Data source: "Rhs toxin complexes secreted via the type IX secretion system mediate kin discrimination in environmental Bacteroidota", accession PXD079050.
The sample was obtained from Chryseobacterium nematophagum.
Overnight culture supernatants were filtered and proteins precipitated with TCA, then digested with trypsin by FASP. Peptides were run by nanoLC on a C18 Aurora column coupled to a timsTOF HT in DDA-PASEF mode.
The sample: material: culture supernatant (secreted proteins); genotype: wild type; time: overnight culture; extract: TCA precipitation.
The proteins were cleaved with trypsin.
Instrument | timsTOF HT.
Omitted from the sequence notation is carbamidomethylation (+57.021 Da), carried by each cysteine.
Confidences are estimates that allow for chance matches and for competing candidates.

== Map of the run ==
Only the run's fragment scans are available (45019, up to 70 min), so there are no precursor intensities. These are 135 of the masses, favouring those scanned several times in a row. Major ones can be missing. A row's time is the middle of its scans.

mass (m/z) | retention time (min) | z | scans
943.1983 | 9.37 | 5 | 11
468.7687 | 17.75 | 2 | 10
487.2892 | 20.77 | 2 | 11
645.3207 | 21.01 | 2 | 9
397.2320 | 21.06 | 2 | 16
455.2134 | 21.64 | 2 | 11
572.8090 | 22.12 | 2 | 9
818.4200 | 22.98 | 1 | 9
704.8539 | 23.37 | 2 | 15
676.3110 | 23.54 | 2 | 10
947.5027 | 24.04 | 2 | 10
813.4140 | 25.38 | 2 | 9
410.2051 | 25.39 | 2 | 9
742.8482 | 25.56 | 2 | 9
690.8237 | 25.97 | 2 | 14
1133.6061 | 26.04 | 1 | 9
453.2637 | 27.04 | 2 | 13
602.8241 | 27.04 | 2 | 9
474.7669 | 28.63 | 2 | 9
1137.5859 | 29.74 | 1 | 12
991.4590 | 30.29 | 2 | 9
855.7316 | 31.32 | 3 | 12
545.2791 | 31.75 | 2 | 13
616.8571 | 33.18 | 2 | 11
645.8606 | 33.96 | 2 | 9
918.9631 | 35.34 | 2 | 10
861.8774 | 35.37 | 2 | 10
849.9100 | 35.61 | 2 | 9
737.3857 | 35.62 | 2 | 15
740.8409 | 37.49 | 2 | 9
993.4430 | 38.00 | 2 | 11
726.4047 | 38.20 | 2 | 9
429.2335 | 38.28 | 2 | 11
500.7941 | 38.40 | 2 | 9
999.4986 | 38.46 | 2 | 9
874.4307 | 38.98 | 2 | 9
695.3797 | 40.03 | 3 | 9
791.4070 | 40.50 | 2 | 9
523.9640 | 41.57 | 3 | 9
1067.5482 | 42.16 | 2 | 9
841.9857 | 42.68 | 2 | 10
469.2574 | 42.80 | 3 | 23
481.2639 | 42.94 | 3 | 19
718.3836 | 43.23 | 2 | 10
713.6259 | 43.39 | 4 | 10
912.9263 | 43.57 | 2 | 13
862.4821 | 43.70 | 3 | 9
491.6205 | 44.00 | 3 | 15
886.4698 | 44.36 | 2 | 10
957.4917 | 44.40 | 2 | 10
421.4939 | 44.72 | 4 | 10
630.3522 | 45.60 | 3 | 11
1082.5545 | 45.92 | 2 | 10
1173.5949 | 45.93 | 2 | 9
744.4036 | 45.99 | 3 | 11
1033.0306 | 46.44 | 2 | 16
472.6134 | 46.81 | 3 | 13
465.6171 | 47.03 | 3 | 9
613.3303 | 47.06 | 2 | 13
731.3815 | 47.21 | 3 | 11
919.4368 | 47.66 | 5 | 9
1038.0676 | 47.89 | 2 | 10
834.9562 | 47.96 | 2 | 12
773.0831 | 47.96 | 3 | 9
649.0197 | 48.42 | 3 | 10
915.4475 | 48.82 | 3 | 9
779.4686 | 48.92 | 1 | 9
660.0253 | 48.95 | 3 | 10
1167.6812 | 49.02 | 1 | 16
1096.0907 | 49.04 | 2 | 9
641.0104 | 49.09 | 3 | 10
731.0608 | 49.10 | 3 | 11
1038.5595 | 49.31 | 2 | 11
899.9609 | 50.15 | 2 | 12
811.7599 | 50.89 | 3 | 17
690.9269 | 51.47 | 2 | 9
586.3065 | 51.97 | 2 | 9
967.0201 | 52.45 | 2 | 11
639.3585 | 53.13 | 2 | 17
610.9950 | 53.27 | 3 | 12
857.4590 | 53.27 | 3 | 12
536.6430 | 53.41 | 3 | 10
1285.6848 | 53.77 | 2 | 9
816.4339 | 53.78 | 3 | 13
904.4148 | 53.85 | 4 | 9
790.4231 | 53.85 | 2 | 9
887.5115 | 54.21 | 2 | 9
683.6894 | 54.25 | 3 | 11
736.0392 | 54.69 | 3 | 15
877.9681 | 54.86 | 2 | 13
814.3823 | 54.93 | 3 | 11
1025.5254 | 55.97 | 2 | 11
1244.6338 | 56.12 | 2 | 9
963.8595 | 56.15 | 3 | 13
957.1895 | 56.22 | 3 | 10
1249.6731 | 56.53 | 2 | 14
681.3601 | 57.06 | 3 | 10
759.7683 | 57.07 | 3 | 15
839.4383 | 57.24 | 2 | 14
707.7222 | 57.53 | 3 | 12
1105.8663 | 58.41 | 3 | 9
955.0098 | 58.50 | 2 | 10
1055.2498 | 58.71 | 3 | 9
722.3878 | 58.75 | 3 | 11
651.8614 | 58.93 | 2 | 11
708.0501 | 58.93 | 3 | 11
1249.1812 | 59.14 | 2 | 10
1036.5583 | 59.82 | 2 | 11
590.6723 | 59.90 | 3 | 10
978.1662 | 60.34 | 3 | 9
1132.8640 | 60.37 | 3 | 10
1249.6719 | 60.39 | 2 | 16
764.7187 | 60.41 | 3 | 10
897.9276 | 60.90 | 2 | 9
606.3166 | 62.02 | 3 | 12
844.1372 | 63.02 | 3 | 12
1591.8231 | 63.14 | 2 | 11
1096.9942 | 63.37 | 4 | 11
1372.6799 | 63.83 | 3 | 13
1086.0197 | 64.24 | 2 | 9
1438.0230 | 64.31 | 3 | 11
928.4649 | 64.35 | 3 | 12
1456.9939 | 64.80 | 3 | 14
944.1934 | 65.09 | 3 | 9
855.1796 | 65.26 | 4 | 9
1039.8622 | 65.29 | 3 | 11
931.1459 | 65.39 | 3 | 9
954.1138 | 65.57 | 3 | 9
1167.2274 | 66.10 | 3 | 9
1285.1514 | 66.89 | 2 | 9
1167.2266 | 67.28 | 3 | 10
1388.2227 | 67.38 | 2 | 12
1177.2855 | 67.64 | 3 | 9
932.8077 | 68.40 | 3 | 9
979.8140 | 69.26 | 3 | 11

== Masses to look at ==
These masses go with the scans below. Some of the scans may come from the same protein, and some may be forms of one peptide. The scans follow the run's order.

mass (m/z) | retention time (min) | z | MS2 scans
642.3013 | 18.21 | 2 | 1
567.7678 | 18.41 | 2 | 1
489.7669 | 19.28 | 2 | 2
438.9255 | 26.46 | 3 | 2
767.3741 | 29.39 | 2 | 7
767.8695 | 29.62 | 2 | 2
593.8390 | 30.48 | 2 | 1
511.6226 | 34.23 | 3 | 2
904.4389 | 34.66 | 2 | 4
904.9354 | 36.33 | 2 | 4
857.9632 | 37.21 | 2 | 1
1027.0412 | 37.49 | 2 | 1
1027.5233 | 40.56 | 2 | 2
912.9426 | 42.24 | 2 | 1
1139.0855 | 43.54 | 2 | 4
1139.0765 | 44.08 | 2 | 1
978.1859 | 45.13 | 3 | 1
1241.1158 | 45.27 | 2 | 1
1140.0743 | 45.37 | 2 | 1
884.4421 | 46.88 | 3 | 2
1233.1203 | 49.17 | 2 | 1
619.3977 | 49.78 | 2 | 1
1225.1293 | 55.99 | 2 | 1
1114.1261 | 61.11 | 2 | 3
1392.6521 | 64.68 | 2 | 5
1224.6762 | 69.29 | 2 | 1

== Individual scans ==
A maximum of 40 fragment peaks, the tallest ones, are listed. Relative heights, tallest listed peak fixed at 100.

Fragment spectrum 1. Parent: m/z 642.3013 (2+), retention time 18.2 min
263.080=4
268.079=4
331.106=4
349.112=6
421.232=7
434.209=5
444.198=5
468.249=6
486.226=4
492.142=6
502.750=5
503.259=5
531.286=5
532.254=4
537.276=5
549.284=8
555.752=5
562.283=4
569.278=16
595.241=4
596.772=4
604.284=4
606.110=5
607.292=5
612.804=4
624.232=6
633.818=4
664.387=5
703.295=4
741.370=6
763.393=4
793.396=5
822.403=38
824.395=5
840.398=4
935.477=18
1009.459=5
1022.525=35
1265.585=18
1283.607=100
Assignments:
421.23	y(3) +HHK
549.28	y(4) +Q
822.40	y(6) +CL
935.48	y(7) +L
468.25	y(7)++
1022.53	y(8) +S
562.28	y(9)++ +T
349.11	b(3) +CTS
532.25	y(4)-NH3
502.75	y(8)-H2O++
503.26	y(8)-NH3++
331.11	b(3)-H2O
444.20	b(4)-H2O
Sequence: CTSLCLQHHK
Confidence: confident
Protein: Deoxyribose-phosphate aldolase (deoC, A0A3M7L5D9)

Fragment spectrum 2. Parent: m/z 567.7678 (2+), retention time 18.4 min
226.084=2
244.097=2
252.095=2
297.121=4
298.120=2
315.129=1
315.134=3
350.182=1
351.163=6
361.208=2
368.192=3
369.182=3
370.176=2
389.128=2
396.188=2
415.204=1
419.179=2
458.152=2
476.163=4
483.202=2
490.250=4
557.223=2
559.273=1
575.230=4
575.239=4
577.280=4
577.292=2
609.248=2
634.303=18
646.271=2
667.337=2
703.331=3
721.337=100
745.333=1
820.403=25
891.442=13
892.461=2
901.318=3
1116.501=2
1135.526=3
Assignments:
361.21	y(3) +DVK
490.25	y(4) +E
577.28	y(5) +S
634.30	y(6) +G
721.34	y(7) +S
820.40	y(8) +V
891.44	y(9) +A
315.13	b(3) +ENA
559.27	y(5)-H2O
703.33	y(7)-H2O
226.08	b(2)-H2O
297.12	b(3)-H2O
396.19	b(4)-H2O
389.13	internal GSED
Sequence: ENAVSGSEDVK
Confidence: confident
Protein: Electron transfer flavoprotein subunit alpha/FixB family protein (D1632_11845, A0A3M7L8H5)

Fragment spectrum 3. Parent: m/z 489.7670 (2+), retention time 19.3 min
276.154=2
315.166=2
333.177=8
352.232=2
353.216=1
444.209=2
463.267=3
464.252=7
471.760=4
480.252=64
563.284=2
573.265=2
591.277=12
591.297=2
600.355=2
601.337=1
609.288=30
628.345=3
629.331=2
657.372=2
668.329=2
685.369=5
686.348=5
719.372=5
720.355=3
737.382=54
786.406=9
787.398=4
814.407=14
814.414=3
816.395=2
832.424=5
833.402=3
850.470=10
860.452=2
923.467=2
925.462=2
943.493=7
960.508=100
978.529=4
Assignments:
276.15	y(2) +EK
333.18	y(3) +G
480.25	y(4) +F
609.29	y(5) +E
737.38	y(6) +K
850.47	y(7) +L
832.42	b(7)
315.17	y(3)-H2O
591.28	y(5)-H2O
719.37	y(6)-H2O
720.36	y(6)-NH3
352.23	b(3)-H2O
353.22	b(3)-NH3
628.35	b(5)-H2O
629.33	b(5)-NH3
685.37	b(6)-H2O
686.35	b(6)-NH3
814.41	b(7)-H2O
978.53	parent
Sequence: QLKEFGEK
Confidence: confident
Protein: Chaperone protein DnaK (dnaK, A0A3M7LBM4)

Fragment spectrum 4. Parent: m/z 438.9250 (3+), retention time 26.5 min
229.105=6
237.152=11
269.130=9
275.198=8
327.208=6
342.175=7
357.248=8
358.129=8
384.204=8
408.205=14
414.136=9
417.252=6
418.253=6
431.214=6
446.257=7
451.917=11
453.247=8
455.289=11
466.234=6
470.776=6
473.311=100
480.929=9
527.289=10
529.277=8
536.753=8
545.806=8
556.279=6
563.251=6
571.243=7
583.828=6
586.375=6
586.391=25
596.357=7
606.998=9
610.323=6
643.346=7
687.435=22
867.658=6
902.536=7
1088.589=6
Assignments:
473.31	y(4)
586.39	y(5) +I
687.44	y(6) +T
902.54	y(8) +NT
1088.59	y(10) +DA
527.29	b(5)
455.29	y(4)-H2O
610.32	b(6)-H2O
Sequence: LIDANTTIPTKK
Confidence: confident
Protein: Chaperone protein DnaK (dnaK, A0A3M7LBM4)

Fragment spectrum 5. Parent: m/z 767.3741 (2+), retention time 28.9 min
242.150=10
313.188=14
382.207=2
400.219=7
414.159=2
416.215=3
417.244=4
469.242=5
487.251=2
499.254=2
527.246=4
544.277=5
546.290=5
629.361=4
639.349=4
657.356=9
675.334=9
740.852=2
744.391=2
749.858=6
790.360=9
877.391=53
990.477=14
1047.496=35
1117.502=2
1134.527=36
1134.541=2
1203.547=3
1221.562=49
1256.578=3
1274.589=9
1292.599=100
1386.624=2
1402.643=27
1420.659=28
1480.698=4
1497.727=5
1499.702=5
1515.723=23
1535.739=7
Assignments:
417.24	y(3) +IER
546.29	y(4) +E
675.33	y(5) +E
790.36	y(6) +D
877.39	y(7) +S
990.48	y(8) +L
1047.50	y(9) +G
1134.53	y(10) +S
1221.56	y(11) +S
1292.60	y(12) +A
1420.66	y(13) +Q
242.15	b(2) +IQ
313.19	b(3) +A
400.22	b(4) +S
487.25	b(5) +S
544.28	b(6) +G
657.36	b(7) +L
744.39	b(8) +S
1117.50	b(11) +DEE
1203.55	y(11)-H2O
1274.59	y(12)-H2O
1402.64	y(13)-H2O
382.21	b(4)-H2O
469.24	b(5)-H2O
527.25	b(6)-NH3
639.35	b(7)-H2O
629.36	a(7)
Sequence: IQASSGLSDEEIER
Confidence: confident
Protein: Chaperone protein DnaK (dnaK, A0A3M7LBM4)

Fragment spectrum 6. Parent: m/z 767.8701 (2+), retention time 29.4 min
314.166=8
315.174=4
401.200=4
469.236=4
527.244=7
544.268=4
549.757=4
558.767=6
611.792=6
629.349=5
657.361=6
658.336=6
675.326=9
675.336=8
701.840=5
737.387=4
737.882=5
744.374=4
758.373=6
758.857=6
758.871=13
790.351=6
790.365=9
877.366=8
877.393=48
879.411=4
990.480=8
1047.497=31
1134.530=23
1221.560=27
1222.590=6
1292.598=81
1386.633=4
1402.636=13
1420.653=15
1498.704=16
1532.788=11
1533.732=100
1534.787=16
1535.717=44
Assignments:
675.33	y(5)
790.35	y(6) +D
877.39	y(7) +S
990.48	y(8) +L
1047.50	y(9) +G
1134.53	y(10) +S
1221.56	y(11) +S
1292.60	y(12) +A
1420.65	y(13) +Q
544.27	b(6)
657.36	b(7) +L
744.37	b(8) +S
558.77	y(10)-H2O++
1402.64	y(13)-H2O
469.24	b(5)-H2O
527.24	b(6)-NH3
758.37	parent-H2O++
758.86	parent-NH3++
1533.73	parent
758.87	parent-H2O++ M+1
Sequence: IQASSGLSDEEIER picked at isotope +1
Confidence: tentative
Runners-up: IQ(+0.98)ASSGLSDEEIER [doubtful]
Either deamidation, or the instrument picked a heavier isotope.
Protein: Chaperone protein DnaK (dnaK, A0A3M7LBM4)

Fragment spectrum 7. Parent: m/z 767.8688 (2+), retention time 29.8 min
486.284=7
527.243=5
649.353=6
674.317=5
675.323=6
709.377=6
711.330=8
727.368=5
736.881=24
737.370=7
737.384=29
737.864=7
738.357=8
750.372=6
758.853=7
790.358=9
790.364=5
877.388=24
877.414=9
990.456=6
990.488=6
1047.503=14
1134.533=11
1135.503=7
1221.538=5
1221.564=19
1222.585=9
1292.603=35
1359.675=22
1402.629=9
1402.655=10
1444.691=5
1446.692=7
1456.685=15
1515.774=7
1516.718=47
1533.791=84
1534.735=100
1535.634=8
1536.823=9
Relative to scan 5, this peptide measures about 0.99 Da heavier. Shared peaks include scan 5's y(5), y(6), y(7), y(8), y(9), y(10), y(11) and y(12).
Assignments:
675.32	y(5)
790.36	y(6) +D
877.39	y(7) +S
990.49	y(8) +L
1047.50	y(9) +G
1134.53	y(10) +S
1221.56	y(11) +S
1292.60	y(12) +A
711.33	y(13)++ +Q(+0.98)
527.24	b(6)-H2O
727.37	b(8)-H2O
758.85	parent-H2O++
1534.74	parent
Sequence: IQ(+0.98)ASSGLSDEEIER
Confidence: fairly confident
Runners-up: IQASSGLSDEEIER picked at isotope +1 [doubtful]
Either deamidation, or the instrument picked a heavier isotope.
Protein: Chaperone protein DnaK (dnaK, A0A3M7LBM4)

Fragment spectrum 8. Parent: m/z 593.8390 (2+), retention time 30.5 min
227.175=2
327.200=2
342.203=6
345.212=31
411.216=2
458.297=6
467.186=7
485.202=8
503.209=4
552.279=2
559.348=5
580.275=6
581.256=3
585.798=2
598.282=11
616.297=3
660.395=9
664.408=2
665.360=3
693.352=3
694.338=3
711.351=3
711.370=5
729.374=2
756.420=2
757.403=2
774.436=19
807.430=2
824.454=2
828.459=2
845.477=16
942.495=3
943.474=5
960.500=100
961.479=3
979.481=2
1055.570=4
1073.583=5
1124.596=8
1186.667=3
Against scan 4, this peptide measures about 128.09 Da lighter. Shifted by that mass: scan 4's y(4) to 345.21 (y(3) here), y(5) to 458.30 (y(4) here), y(6) to 559.35 (y(5) here), y(8) to 774.44 (y(7) here), y(10) to 960.50 (y(9) here).
Assignments:
345.21	y(3) +PTK
458.30	y(4) +I
559.35	y(5) +T
660.40	y(6) +T
774.44	y(7) +N
845.48	y(8) +A
960.50	y(9) +D
1073.58	y(10) +I
227.18	b(2) +LI
342.20	b(3) +D
729.37	b(7)
327.20	y(3)-H2O
756.42	y(7)-H2O
757.40	y(7)-NH3
942.50	y(9)-H2O
943.47	y(9)-NH3
1055.57	y(10)-H2O
711.37	b(7)-H2O
824.45	b(8)-H2O
1186.67	parent
Sequence: LIDANTTIPTK
Confidence: confident
Protein: Chaperone protein DnaK (dnaK, A0A3M7LBM4)

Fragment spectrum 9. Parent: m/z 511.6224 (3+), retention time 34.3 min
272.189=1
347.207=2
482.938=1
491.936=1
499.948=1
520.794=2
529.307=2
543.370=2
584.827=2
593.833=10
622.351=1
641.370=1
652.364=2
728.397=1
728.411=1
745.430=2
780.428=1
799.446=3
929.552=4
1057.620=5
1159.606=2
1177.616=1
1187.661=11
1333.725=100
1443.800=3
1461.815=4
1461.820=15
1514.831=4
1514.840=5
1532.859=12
Assignments:
543.37	y(4)
272.19	y(4)++
745.43	y(6) +SD
929.55	y(8) +LA
1057.62	y(9) +Q
529.31	y(9)++
593.83	y(10)++ +E
1333.73	y(11) +F
1461.82	y(12) +K
347.21	b(3) +AKF
641.37	y(5)-NH3
728.41	y(6)-NH3
799.45	y(7)-NH3
520.79	y(9)-NH3++
584.83	y(10)-H2O++
1443.80	y(12)-H2O
1532.86	parent
Sequence: AKFEQLASDLVRR
Confidence: confident
Protein: Chaperone protein DnaK (dnaK, A0A3M7LBM4)

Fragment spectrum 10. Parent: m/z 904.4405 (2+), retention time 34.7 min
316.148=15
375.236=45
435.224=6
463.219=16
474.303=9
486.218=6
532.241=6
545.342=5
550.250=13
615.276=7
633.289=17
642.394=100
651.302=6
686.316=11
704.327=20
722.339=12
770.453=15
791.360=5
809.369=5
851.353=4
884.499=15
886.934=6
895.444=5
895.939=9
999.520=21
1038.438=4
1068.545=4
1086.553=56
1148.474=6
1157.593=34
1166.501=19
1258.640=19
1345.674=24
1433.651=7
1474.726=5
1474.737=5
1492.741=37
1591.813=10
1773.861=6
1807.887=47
Assignments:
375.24	y(3) +SIR
474.30	y(4) +V
545.34	y(5) +A
642.39	y(6) +P
770.45	y(7) +Q
884.50	y(8) +N
999.52	y(9) +D
1086.55	y(10) +S
1157.59	y(11) +A
1258.64	y(12) +T
1345.67	y(13) +S
1492.74	y(14) +F
1591.81	y(15) +V
316.15	b(3) +SEV
463.22	b(4) +F
550.25	b(5) +S
651.30	b(6) +T
722.34	b(7) +A
809.37	b(8) +S
1038.44	b(10) +DN
1166.50	b(11) +Q
1433.65	b(14) +PAV
1068.55	y(10)-H2O
1474.73	y(14)-H2O
532.24	b(5)-H2O
633.29	b(6)-H2O
704.33	b(7)-H2O
791.36	b(8)-H2O
1148.47	b(11)-H2O
435.22	a(4)
895.44	parent-H2O++
895.94	parent-NH3++
1807.89	parent
Sequence: SEVFSTASDNQPAVSIR
Confidence: confident
Protein: Chaperone protein DnaK (dnaK, A0A3M7LBM4)

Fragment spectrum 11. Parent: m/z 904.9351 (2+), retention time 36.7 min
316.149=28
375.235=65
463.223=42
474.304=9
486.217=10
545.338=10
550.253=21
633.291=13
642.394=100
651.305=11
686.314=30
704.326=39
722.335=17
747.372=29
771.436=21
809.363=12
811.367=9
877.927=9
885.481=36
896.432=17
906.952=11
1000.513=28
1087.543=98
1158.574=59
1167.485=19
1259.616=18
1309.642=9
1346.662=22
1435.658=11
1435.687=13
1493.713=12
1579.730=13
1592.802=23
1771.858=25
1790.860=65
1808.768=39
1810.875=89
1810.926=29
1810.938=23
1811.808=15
Compared with scan 10, the neutral mass is about 0.99 Da heavier. The peaks in common include scan 10's b(5), b(6), b(7), b(8), y(3), y(4), y(5) and y(6). Moved by the same mass: scan 10's b(11) to 1167.49, y(7) to 771.44, y(8) to 885.48, y(9) to 1000.51, y(10) to 1087.54.
Assignments:
375.24	y(3) +SIR
474.30	y(4) +V
545.34	y(5) +A
642.39	y(6) +P
771.44	y(7) +Q(+0.98)
885.48	y(8) +N
1000.51	y(9) +D
1087.54	y(10) +S
1158.57	y(11) +A
1259.62	y(12) +T
1346.66	y(13) +S
1493.71	y(14) +F
747.37	y(14)++
1592.80	y(15) +V
316.15	b(3) +SEV
463.22	b(4) +F
550.25	b(5) +S
651.31	b(6) +T
722.34	b(7) +A
809.36	b(8) +S
1167.49	b(11) +DNQ(+0.98)
633.29	b(6)-H2O
704.33	b(7)-H2O
896.43	parent-NH3++
Sequence: SEVFSTASDNQ(+0.98)PAVSIR
Confidence: confident
Protein: Chaperone protein DnaK (dnaK, A0A3M7LBM4)

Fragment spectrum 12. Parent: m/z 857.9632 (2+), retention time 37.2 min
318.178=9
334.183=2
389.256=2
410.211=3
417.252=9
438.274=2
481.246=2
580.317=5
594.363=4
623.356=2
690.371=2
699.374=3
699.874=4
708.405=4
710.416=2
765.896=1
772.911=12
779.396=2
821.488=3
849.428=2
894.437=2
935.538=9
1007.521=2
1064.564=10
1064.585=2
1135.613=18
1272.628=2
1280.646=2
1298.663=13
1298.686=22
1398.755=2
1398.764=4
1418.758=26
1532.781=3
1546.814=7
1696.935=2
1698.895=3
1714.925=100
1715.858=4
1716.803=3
Assignments:
438.27	y(3) +YKK
594.36	y(5) +GV
708.41	y(6) +N
821.49	y(7) +I
935.54	y(8) +N
1064.56	y(9) +E
1135.61	y(10) +A
1298.66	y(11) +Y
699.37	y(12)++ +V
772.91	y(13)++ +F
318.18	b(3) +AVF
417.25	b(4) +V
580.32	b(5) +Y
894.44	b(8) +AEN
1007.52	b(9) +I
1280.65	y(11)-H2O
690.37	y(12)-H2O++
389.26	a(4)
1714.93	parent
410.21	internal FVY
481.25	internal FVYA
699.87	y(12)++ M+1
Sequence: AVFVYAENINGVYKK
Confidence: confident
Protein: Electron transfer flavoprotein subunit alpha/FixB family protein (D1632_11845, A0A3M7L8H5)

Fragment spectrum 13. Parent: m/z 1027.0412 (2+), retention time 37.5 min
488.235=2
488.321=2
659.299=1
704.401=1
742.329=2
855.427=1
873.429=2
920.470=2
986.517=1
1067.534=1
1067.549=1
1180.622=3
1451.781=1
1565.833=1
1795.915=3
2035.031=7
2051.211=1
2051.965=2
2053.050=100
Assignments:
488.32	y(4)
704.40	y(6) +TD
920.47	y(8) +DT
1067.53	y(9) +F
1180.62	y(10) +I
1451.78	y(13) +GTI
1565.83	y(14) +N
1795.92	y(16) +TE
488.24	b(5)
659.30	b(7) +NG
873.43	b(9) +TI
986.52	b(10) +I
742.33	b(8)-H2O
855.43	b(9)-H2O
2053.05	parent
Sequence: SGITENGTIIFDTTDNKVK
Confidence: fairly confident
Protein: Uncharacterized protein (D1632_15935, A0A3M7L8H2)

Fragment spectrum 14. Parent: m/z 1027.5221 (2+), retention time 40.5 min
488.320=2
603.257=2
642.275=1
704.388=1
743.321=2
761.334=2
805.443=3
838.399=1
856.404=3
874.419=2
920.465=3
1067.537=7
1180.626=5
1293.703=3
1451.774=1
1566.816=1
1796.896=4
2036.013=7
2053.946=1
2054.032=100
Relative to scan 13, the neutral mass is about 0.96 Da heavier. Recurring here: that scan's y(4), y(6), y(8), y(9), y(10) and y(13). Shifted by that mass: scan 13's y(14) to 1566.82, y(16) to 1796.90.
Assignments:
488.32	y(4)
704.39	y(6) +TD
805.44	y(7) +T
920.47	y(8) +D
1067.54	y(9) +F
1180.63	y(10) +I
1293.70	y(11) +I
1451.77	y(13) +GT
1566.82	y(14) +N(+0.98)
1796.90	y(16) +TE
603.26	b(6)
761.33	b(8) +GT
874.42	b(9) +I
642.28	b(7)-H2O
743.32	b(8)-H2O
856.40	b(9)-H2O
2054.03	parent
Sequence: SGITEN(+0.98)GTIIFDTTDNKVK
Confidence: confident
Protein: Uncharacterized protein (D1632_15935, A0A3M7L8H2)

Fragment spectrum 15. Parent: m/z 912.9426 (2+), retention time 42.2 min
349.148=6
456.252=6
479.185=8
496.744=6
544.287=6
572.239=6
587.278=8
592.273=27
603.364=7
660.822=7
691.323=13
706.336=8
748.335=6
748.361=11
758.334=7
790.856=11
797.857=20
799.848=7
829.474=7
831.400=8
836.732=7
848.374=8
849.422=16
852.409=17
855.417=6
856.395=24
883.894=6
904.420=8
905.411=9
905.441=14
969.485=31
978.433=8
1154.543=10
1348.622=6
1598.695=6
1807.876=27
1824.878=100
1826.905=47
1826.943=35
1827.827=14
Assignments:
479.19	y(4)
592.27	y(5) +L
1154.54	y(11)
1598.70	y(15)
799.85	y(15)++
856.40	y(16)++ +I
790.86	y(15)-H2O++
904.42	parent-NH3++
1824.88	parent
Sequence: IINDNTGGFTTVLDGCK
Confidence: fairly confident
Protein: Polyketide cyclase (D1632_11700, A0A3M7L6S2)

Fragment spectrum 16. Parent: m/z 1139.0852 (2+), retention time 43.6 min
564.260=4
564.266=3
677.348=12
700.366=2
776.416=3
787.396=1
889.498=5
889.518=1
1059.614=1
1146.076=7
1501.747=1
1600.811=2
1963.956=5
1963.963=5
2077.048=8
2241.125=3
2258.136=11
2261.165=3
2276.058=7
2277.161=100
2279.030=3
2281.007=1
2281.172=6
Assignments:
564.26	y(5)
677.35	y(6) +L
776.42	y(7) +V
889.50	y(8) +L
1059.61	y(10) +GI
1963.96	y(20)
2077.05	y(21) +I
700.37	b(8)
787.40	b(9) +S
1501.75	b(16)
1600.81	b(17) +V
2277.16	parent
Sequence: TVIGSNGASDTTNGILVLSDTNK
Confidence: fairly confident
Protein: Uncharacterized protein (D1632_15935, A0A3M7L8H2)

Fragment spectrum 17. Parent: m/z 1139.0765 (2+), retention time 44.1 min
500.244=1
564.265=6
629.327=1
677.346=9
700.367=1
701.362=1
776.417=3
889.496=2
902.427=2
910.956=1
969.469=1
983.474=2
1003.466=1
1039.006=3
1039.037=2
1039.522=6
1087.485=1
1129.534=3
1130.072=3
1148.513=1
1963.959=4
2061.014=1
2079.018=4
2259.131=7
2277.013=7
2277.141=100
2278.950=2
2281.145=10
Same precursor as scan 16 and at about the same time. The peaks in common include scan 16's b(8), y(5), y(6), y(7), y(8) and y(20).
Assignments:
564.27	y(5)
677.35	y(6) +L
776.42	y(7) +V
889.50	y(8) +L
1963.96	y(20)
1039.04	y(21)++ +I
629.33	b(7)
700.37	b(8) +A
902.43	b(10) +SD
1003.47	b(11) +T
1087.49	b(12)-NH3
1130.07	parent-H2O++
Sequence: TVIGSNGASDTTNGILVLSDTNK
Confidence: fairly confident
Protein: Uncharacterized protein (D1632_15935, A0A3M7L8H2)

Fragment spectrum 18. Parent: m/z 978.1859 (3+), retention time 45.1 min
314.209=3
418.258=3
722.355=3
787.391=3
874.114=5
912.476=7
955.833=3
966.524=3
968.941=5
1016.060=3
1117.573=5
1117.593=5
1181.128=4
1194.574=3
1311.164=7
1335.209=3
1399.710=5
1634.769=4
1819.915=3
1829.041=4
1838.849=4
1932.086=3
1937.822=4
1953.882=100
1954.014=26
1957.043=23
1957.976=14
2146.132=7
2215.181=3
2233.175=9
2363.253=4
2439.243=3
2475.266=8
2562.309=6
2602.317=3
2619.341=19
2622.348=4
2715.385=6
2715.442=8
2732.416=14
Against scan 16, this peptide measures about 655.38 Da heavier. The peaks in common include that scan's b(9). Moved by the same mass: that scan's y(20) to 2619.34 (y(26) here), y(21) to 2732.42 (y(27) here).
Assignments:
1829.04	y(17)
1016.06	y(19)++ +TT
2146.13	y(20) +D
2233.18	y(21) +S
1181.13	y(23)++ +GA
2475.27	y(24) +N
2562.31	y(25) +S
2619.34	y(26) +G
2732.42	y(27) +I
314.21	b(3) +TVI
787.39	b(9)
2215.18	y(21)-H2O
2602.32	y(26)-NH3
2715.39	y(27)-NH3
Sequence: TVIGSNGASDTTNGILVLSDTNKAM(+15.99)VLPK
Confidence: fairly confident
Protein: Uncharacterized protein (D1632_15935, A0A3M7L8H2)

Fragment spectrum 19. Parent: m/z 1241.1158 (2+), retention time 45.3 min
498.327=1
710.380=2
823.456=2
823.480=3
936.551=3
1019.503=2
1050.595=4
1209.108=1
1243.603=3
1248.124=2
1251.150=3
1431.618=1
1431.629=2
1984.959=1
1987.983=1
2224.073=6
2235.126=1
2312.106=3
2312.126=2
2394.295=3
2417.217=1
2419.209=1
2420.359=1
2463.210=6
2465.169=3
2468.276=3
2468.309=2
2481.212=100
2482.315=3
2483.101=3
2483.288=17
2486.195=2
Assignments:
1431.63	y(13)
2224.07	y(20)
710.38	b(7)
823.46	b(8) +I
936.55	b(9) +I
1050.60	b(10) +N
1209.11	parent-CH4SO++
2481.21	parent
Sequence: VASPQLNIINPAAGM(+15.99)M(+15.99)VYDTTSR
Confidence: tentative
Protein: Uncharacterized protein (D1632_15935, A0A3M7L8H2), if the peptide is right

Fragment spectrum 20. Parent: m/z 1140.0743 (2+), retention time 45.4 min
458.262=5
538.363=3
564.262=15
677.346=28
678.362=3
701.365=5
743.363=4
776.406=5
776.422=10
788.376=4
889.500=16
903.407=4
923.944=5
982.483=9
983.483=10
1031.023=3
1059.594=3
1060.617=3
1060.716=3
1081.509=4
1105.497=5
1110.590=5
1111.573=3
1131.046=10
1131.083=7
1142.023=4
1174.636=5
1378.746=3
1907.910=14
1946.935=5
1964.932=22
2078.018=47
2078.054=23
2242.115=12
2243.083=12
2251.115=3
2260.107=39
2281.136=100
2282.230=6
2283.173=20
Assignments:
564.26	y(5)
677.35	y(6) +L
776.42	y(7) +V
889.50	y(8) +L
1059.59	y(10) +GI
1907.91	y(19)
1964.93	y(20) +G
2078.02	y(21) +I
458.26	b(5)
788.38	b(9)
903.41	b(10) +D
1105.50	b(12) +TT
1946.94	y(20)-H2O
1131.05	parent-NH3++
Sequence: TVIGSN(+0.98)GASDTTNGILVLSDTNK picked at isotope +1
Confidence: leaning
Protein: Uncharacterized protein (D1632_15935, A0A3M7L8H2), if the peptide is right

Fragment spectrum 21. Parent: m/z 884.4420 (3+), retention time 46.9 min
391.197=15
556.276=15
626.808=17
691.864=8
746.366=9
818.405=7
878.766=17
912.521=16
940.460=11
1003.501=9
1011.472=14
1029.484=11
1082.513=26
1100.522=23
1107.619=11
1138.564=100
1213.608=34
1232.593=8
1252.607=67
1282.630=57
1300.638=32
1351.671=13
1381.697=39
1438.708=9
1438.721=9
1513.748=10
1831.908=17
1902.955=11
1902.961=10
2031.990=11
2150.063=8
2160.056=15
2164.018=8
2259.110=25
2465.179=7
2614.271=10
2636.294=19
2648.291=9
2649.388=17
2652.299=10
Assignments:
940.46	y(8)
1138.56	y(10) +PT
1252.61	y(11) +N
626.81	y(11)++
1351.67	y(12) +V
1438.71	y(13) +S
556.28	b(6)
1029.48	b(11)
1100.52	b(12) +A
1213.61	b(13) +I
1300.64	b(14) +S
1513.75	b(16) +VN
2150.06	y(21)-NH3
1232.59	y(24)-NH3++
1011.47	b(11)-H2O
1082.51	b(12)-H2O
1282.63	b(14)-H2O
1381.70	b(15)-H2O
878.77	parent-NH3+++
Sequence: AVADQAGDTVTAISVNPTDSSDLLYK
Confidence: fairly confident
Protein: Electron transfer flavoprotein subunit alpha/FixB family protein (D1632_11845, A0A3M7L8H5)
Probably co-isolated: NYIVQEAPIM(+15.99)EPELQAKFPEMR, charge 3, m/z 883.77; its peaks: b(3) 391.20, b(7) 818.41, y(15) 1831.91, y(16) 1902.96, y(17) 2031.99, y(18) 2160.06, y(19) 2259.11

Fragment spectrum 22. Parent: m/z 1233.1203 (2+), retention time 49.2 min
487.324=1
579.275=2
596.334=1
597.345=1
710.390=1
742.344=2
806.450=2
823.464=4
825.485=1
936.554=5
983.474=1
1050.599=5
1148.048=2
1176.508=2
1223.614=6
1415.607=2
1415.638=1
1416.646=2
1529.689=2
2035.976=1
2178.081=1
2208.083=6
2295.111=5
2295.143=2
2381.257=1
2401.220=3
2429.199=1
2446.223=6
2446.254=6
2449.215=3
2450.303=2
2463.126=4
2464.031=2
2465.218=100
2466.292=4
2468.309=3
Assignments:
579.28	y(5)
742.34	y(6) +Y
1176.51	y(10)
1415.64	y(13) +PAA
1529.69	y(14) +N
2208.08	y(20)
2295.11	y(21) +S
1148.05	y(21)++
596.33	b(6)
710.39	b(7) +N
823.46	b(8) +I
936.55	b(9) +I
1050.60	b(10) +N
983.47	y(18)-NH3++
806.45	b(8)-NH3
2465.22	parent
1416.65	y(13) M+1
Sequence: VASPQLNIINPAAGM(+15.99)MVYDTTSR
Confidence: tentative
Runners-up: VASPQLNIINPAAGMM(+15.99)VYDTTSR [tentative]
These differ only in where the modification sits.
Protein: Uncharacterized protein (D1632_15935, A0A3M7L8H2)

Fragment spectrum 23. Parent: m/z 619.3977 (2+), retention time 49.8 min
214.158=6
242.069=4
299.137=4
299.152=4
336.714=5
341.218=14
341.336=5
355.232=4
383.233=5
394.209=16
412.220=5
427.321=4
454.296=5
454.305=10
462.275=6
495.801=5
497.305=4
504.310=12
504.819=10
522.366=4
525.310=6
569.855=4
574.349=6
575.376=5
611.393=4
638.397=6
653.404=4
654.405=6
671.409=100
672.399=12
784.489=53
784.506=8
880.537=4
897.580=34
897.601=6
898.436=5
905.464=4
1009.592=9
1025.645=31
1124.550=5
Assignments:
574.35	y(5)
671.41	y(6) +P
784.49	y(7) +I
897.58	y(8) +I
1025.65	y(9) +Q
569.86	y(10)++ +L
341.22	b(3) +VLQ
454.31	b(4) +I
653.40	y(6)-H2O
880.54	y(8)-NH3
504.31	y(9)-H2O++
299.14	internal PNS
355.23	internal LQI
412.22	internal IPNS
Sequence: VLQIIPNSLIK
Confidence: confident
Protein: Polyketide cyclase (D1632_11700, A0A3M7L6S2)

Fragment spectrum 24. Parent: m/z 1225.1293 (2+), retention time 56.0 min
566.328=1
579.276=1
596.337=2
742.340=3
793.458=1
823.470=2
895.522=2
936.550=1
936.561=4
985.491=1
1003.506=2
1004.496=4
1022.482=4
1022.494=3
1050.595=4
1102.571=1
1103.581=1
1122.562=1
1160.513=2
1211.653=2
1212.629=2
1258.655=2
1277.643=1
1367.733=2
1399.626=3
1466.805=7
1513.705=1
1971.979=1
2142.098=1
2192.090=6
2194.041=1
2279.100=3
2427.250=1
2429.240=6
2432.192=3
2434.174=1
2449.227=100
Assignments:
579.28	y(5)
742.34	y(6) +Y
1160.51	y(10)
1399.63	y(13) +PAA
1513.71	y(14) +N
2192.09	y(20)
2279.10	y(21) +S
596.34	b(6)
823.47	b(8) +NI
936.55	b(9) +I
1050.60	b(10) +N
2449.23	parent
Sequence: VASPQLNIINPAAGMMVYDTTSR
Confidence: fairly confident
Protein: Uncharacterized protein (D1632_15935, A0A3M7L8H2)

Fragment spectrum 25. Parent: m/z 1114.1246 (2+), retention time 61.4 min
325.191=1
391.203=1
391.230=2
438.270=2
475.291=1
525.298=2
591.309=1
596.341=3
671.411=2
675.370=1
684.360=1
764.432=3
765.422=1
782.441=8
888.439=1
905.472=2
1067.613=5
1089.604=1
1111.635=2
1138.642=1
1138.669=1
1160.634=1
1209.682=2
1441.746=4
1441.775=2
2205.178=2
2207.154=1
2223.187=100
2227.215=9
Assignments:
671.41	y(6)
1067.61	y(10)
1138.64	y(11) +A
1209.68	y(12) +A
591.31	b(5)
905.47	b(8) +TNV
1089.60	b(10) +LA
1160.63	b(11) +A
525.30	y(10)-H2O++
596.34	y(12)-H2O++
888.44	b(8)-NH3
Sequence: NYSLITNVLAAPEGISPLQVK
Confidence: fairly confident
Protein: Electron transfer flavoprotein subunit alpha/FixB family protein (D1632_11845, A0A3M7L8H5)

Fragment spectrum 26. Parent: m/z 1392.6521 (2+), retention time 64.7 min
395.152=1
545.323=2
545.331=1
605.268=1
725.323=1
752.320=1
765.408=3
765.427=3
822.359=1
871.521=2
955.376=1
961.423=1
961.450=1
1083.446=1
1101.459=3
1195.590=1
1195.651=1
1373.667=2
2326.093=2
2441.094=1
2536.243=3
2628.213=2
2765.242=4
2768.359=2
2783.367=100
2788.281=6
Assignments: none made
Sequence: no confident match

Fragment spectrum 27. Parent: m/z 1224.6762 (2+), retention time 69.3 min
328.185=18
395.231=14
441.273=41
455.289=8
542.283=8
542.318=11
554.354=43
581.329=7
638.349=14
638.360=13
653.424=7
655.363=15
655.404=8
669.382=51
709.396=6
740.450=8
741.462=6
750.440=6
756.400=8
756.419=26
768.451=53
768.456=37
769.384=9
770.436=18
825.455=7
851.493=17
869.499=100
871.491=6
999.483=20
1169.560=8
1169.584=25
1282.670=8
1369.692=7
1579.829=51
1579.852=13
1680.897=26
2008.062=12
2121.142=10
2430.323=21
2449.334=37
Assignments:
395.23	y(3) +FTK
581.33	y(5) +SV
638.35	y(6) +G
769.38	y(7) +M
999.48	y(9) +ET
1169.58	y(11) +GI
1282.67	y(12) +L
1369.69	y(13) +S
1579.83	y(15) +PL
1680.90	y(16) +T
2008.06	y(19) +LDV
2121.14	y(20) +L
328.19	b(3) +DVL
441.27	b(4) +L
554.35	b(5) +L
669.38	b(6) +D
768.45	b(7) +V
869.50	b(8) +T
750.44	b(7)-H2O
851.49	b(8)-H2O
740.45	a(7)
455.29	internal LLLD
Sequence: DVLLLDVTPLSLGIETMGSVFTK
Confidence: confident
Protein: Chaperone protein DnaK (dnaK, A0A3M7LBM4)

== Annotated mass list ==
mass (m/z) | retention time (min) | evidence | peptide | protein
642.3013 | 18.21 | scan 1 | CTSLCLQHHK | deoC
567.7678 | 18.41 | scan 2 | ENAVSGSEDVK | Electron transfer flavoprotein subunit alpha/FixB family protein (A0A3M7L8H5)
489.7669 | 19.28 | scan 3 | QLKEFGEK | dnaK
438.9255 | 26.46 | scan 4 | LIDANTTIPTKK | dnaK
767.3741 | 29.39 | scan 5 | IQASSGLSDEEIER | dnaK
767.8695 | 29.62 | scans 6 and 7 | IQ(+0.98)ASSGLSDEEIER | dnaK
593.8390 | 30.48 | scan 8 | LIDANTTIPTK | dnaK
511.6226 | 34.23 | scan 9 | AKFEQLASDLVRR | dnaK
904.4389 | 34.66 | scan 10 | SEVFSTASDNQPAVSIR | dnaK
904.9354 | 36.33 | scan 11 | SEVFSTASDNQ(+0.98)PAVSIR | dnaK
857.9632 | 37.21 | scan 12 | AVFVYAENINGVYKK | Electron transfer flavoprotein subunit alpha/FixB family protein (A0A3M7L8H5)
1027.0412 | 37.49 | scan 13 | SGITENGTIIFDTTDNKVK | Uncharacterized protein (A0A3M7L8H2)
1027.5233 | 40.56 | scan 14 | SGITEN(+0.98)GTIIFDTTDNKVK | Uncharacterized protein (A0A3M7L8H2)
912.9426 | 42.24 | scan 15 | IINDNTGGFTTVLDGCK | Polyketide cyclase (A0A3M7L6S2)
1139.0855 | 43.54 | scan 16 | TVIGSNGASDTTNGILVLSDTNK | Uncharacterized protein (A0A3M7L8H2)
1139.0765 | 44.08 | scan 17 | TVIGSNGASDTTNGILVLSDTNK | Uncharacterized protein (A0A3M7L8H2)
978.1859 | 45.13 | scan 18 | TVIGSNGASDTTNGILVLSDTNKAM(+15.99)VLPK | Uncharacterized protein (A0A3M7L8H2)
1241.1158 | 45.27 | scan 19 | VASPQLNIINPAAGM(+15.99)M(+15.99)VYDTTSR (uncertain) | Uncharacterized protein (A0A3M7L8H2), if the peptide is right
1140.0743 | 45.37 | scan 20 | TVIGSN(+0.98)GASDTTNGILVLSDTNK picked at isotope +1 (uncertain) | Uncharacterized protein (A0A3M7L8H2), if the peptide is right
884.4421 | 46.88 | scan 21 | AVADQAGDTVTAISVNPTDSSDLLYK | Electron transfer flavoprotein subunit alpha/FixB family protein (A0A3M7L8H5)
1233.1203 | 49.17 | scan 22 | VASPQLNIINPAAGM(+15.99)MVYDTTSR (site uncertain) | Uncharacterized protein (A0A3M7L8H2)
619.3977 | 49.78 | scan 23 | VLQIIPNSLIK | Polyketide cyclase (A0A3M7L6S2)
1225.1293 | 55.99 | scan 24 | VASPQLNIINPAAGMMVYDTTSR | Uncharacterized protein (A0A3M7L8H2)
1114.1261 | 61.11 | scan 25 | NYSLITNVLAAPEGISPLQVK | Electron transfer flavoprotein subunit alpha/FixB family protein (A0A3M7L8H5)
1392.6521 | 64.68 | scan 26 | unknown | -
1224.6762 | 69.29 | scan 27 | DVLLLDVTPLSLGIETMGSVFTK | dnaK

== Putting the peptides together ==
- Scans 2, 12, 21 and 25: 4 peptides of Electron transfer flavoprotein subunit alpha/FixB family protein (D1632_11845, A0A3M7L8H5). These scans cover residues 2-16, 27-52, 107-127 and 159-169 of its 315 residues.
- Scans 3, 4, 5, 6, 7, 8, 9, 10, 11 and 27: 7 peptides of Chaperone protein DnaK (dnaK, A0A3M7LBM4). These scans cover residues 297-309, 382-433, 495-508 and 543-550 of its 630 residues.
- Scans 13, 14, 16, 17, 18, 22 and 24: 4 peptides of Uncharacterized protein (D1632_15935, A0A3M7L8H2). These scans cover residues 55-73 and 107-158 of its 173 residues. Scans 19 and 20 may belong here too.
- Scans 15 and 23: 2 peptides of Polyketide cyclase (D1632_11700, A0A3M7L6S2). These scans cover residues 63-73 and 113-129 of its 148 residues.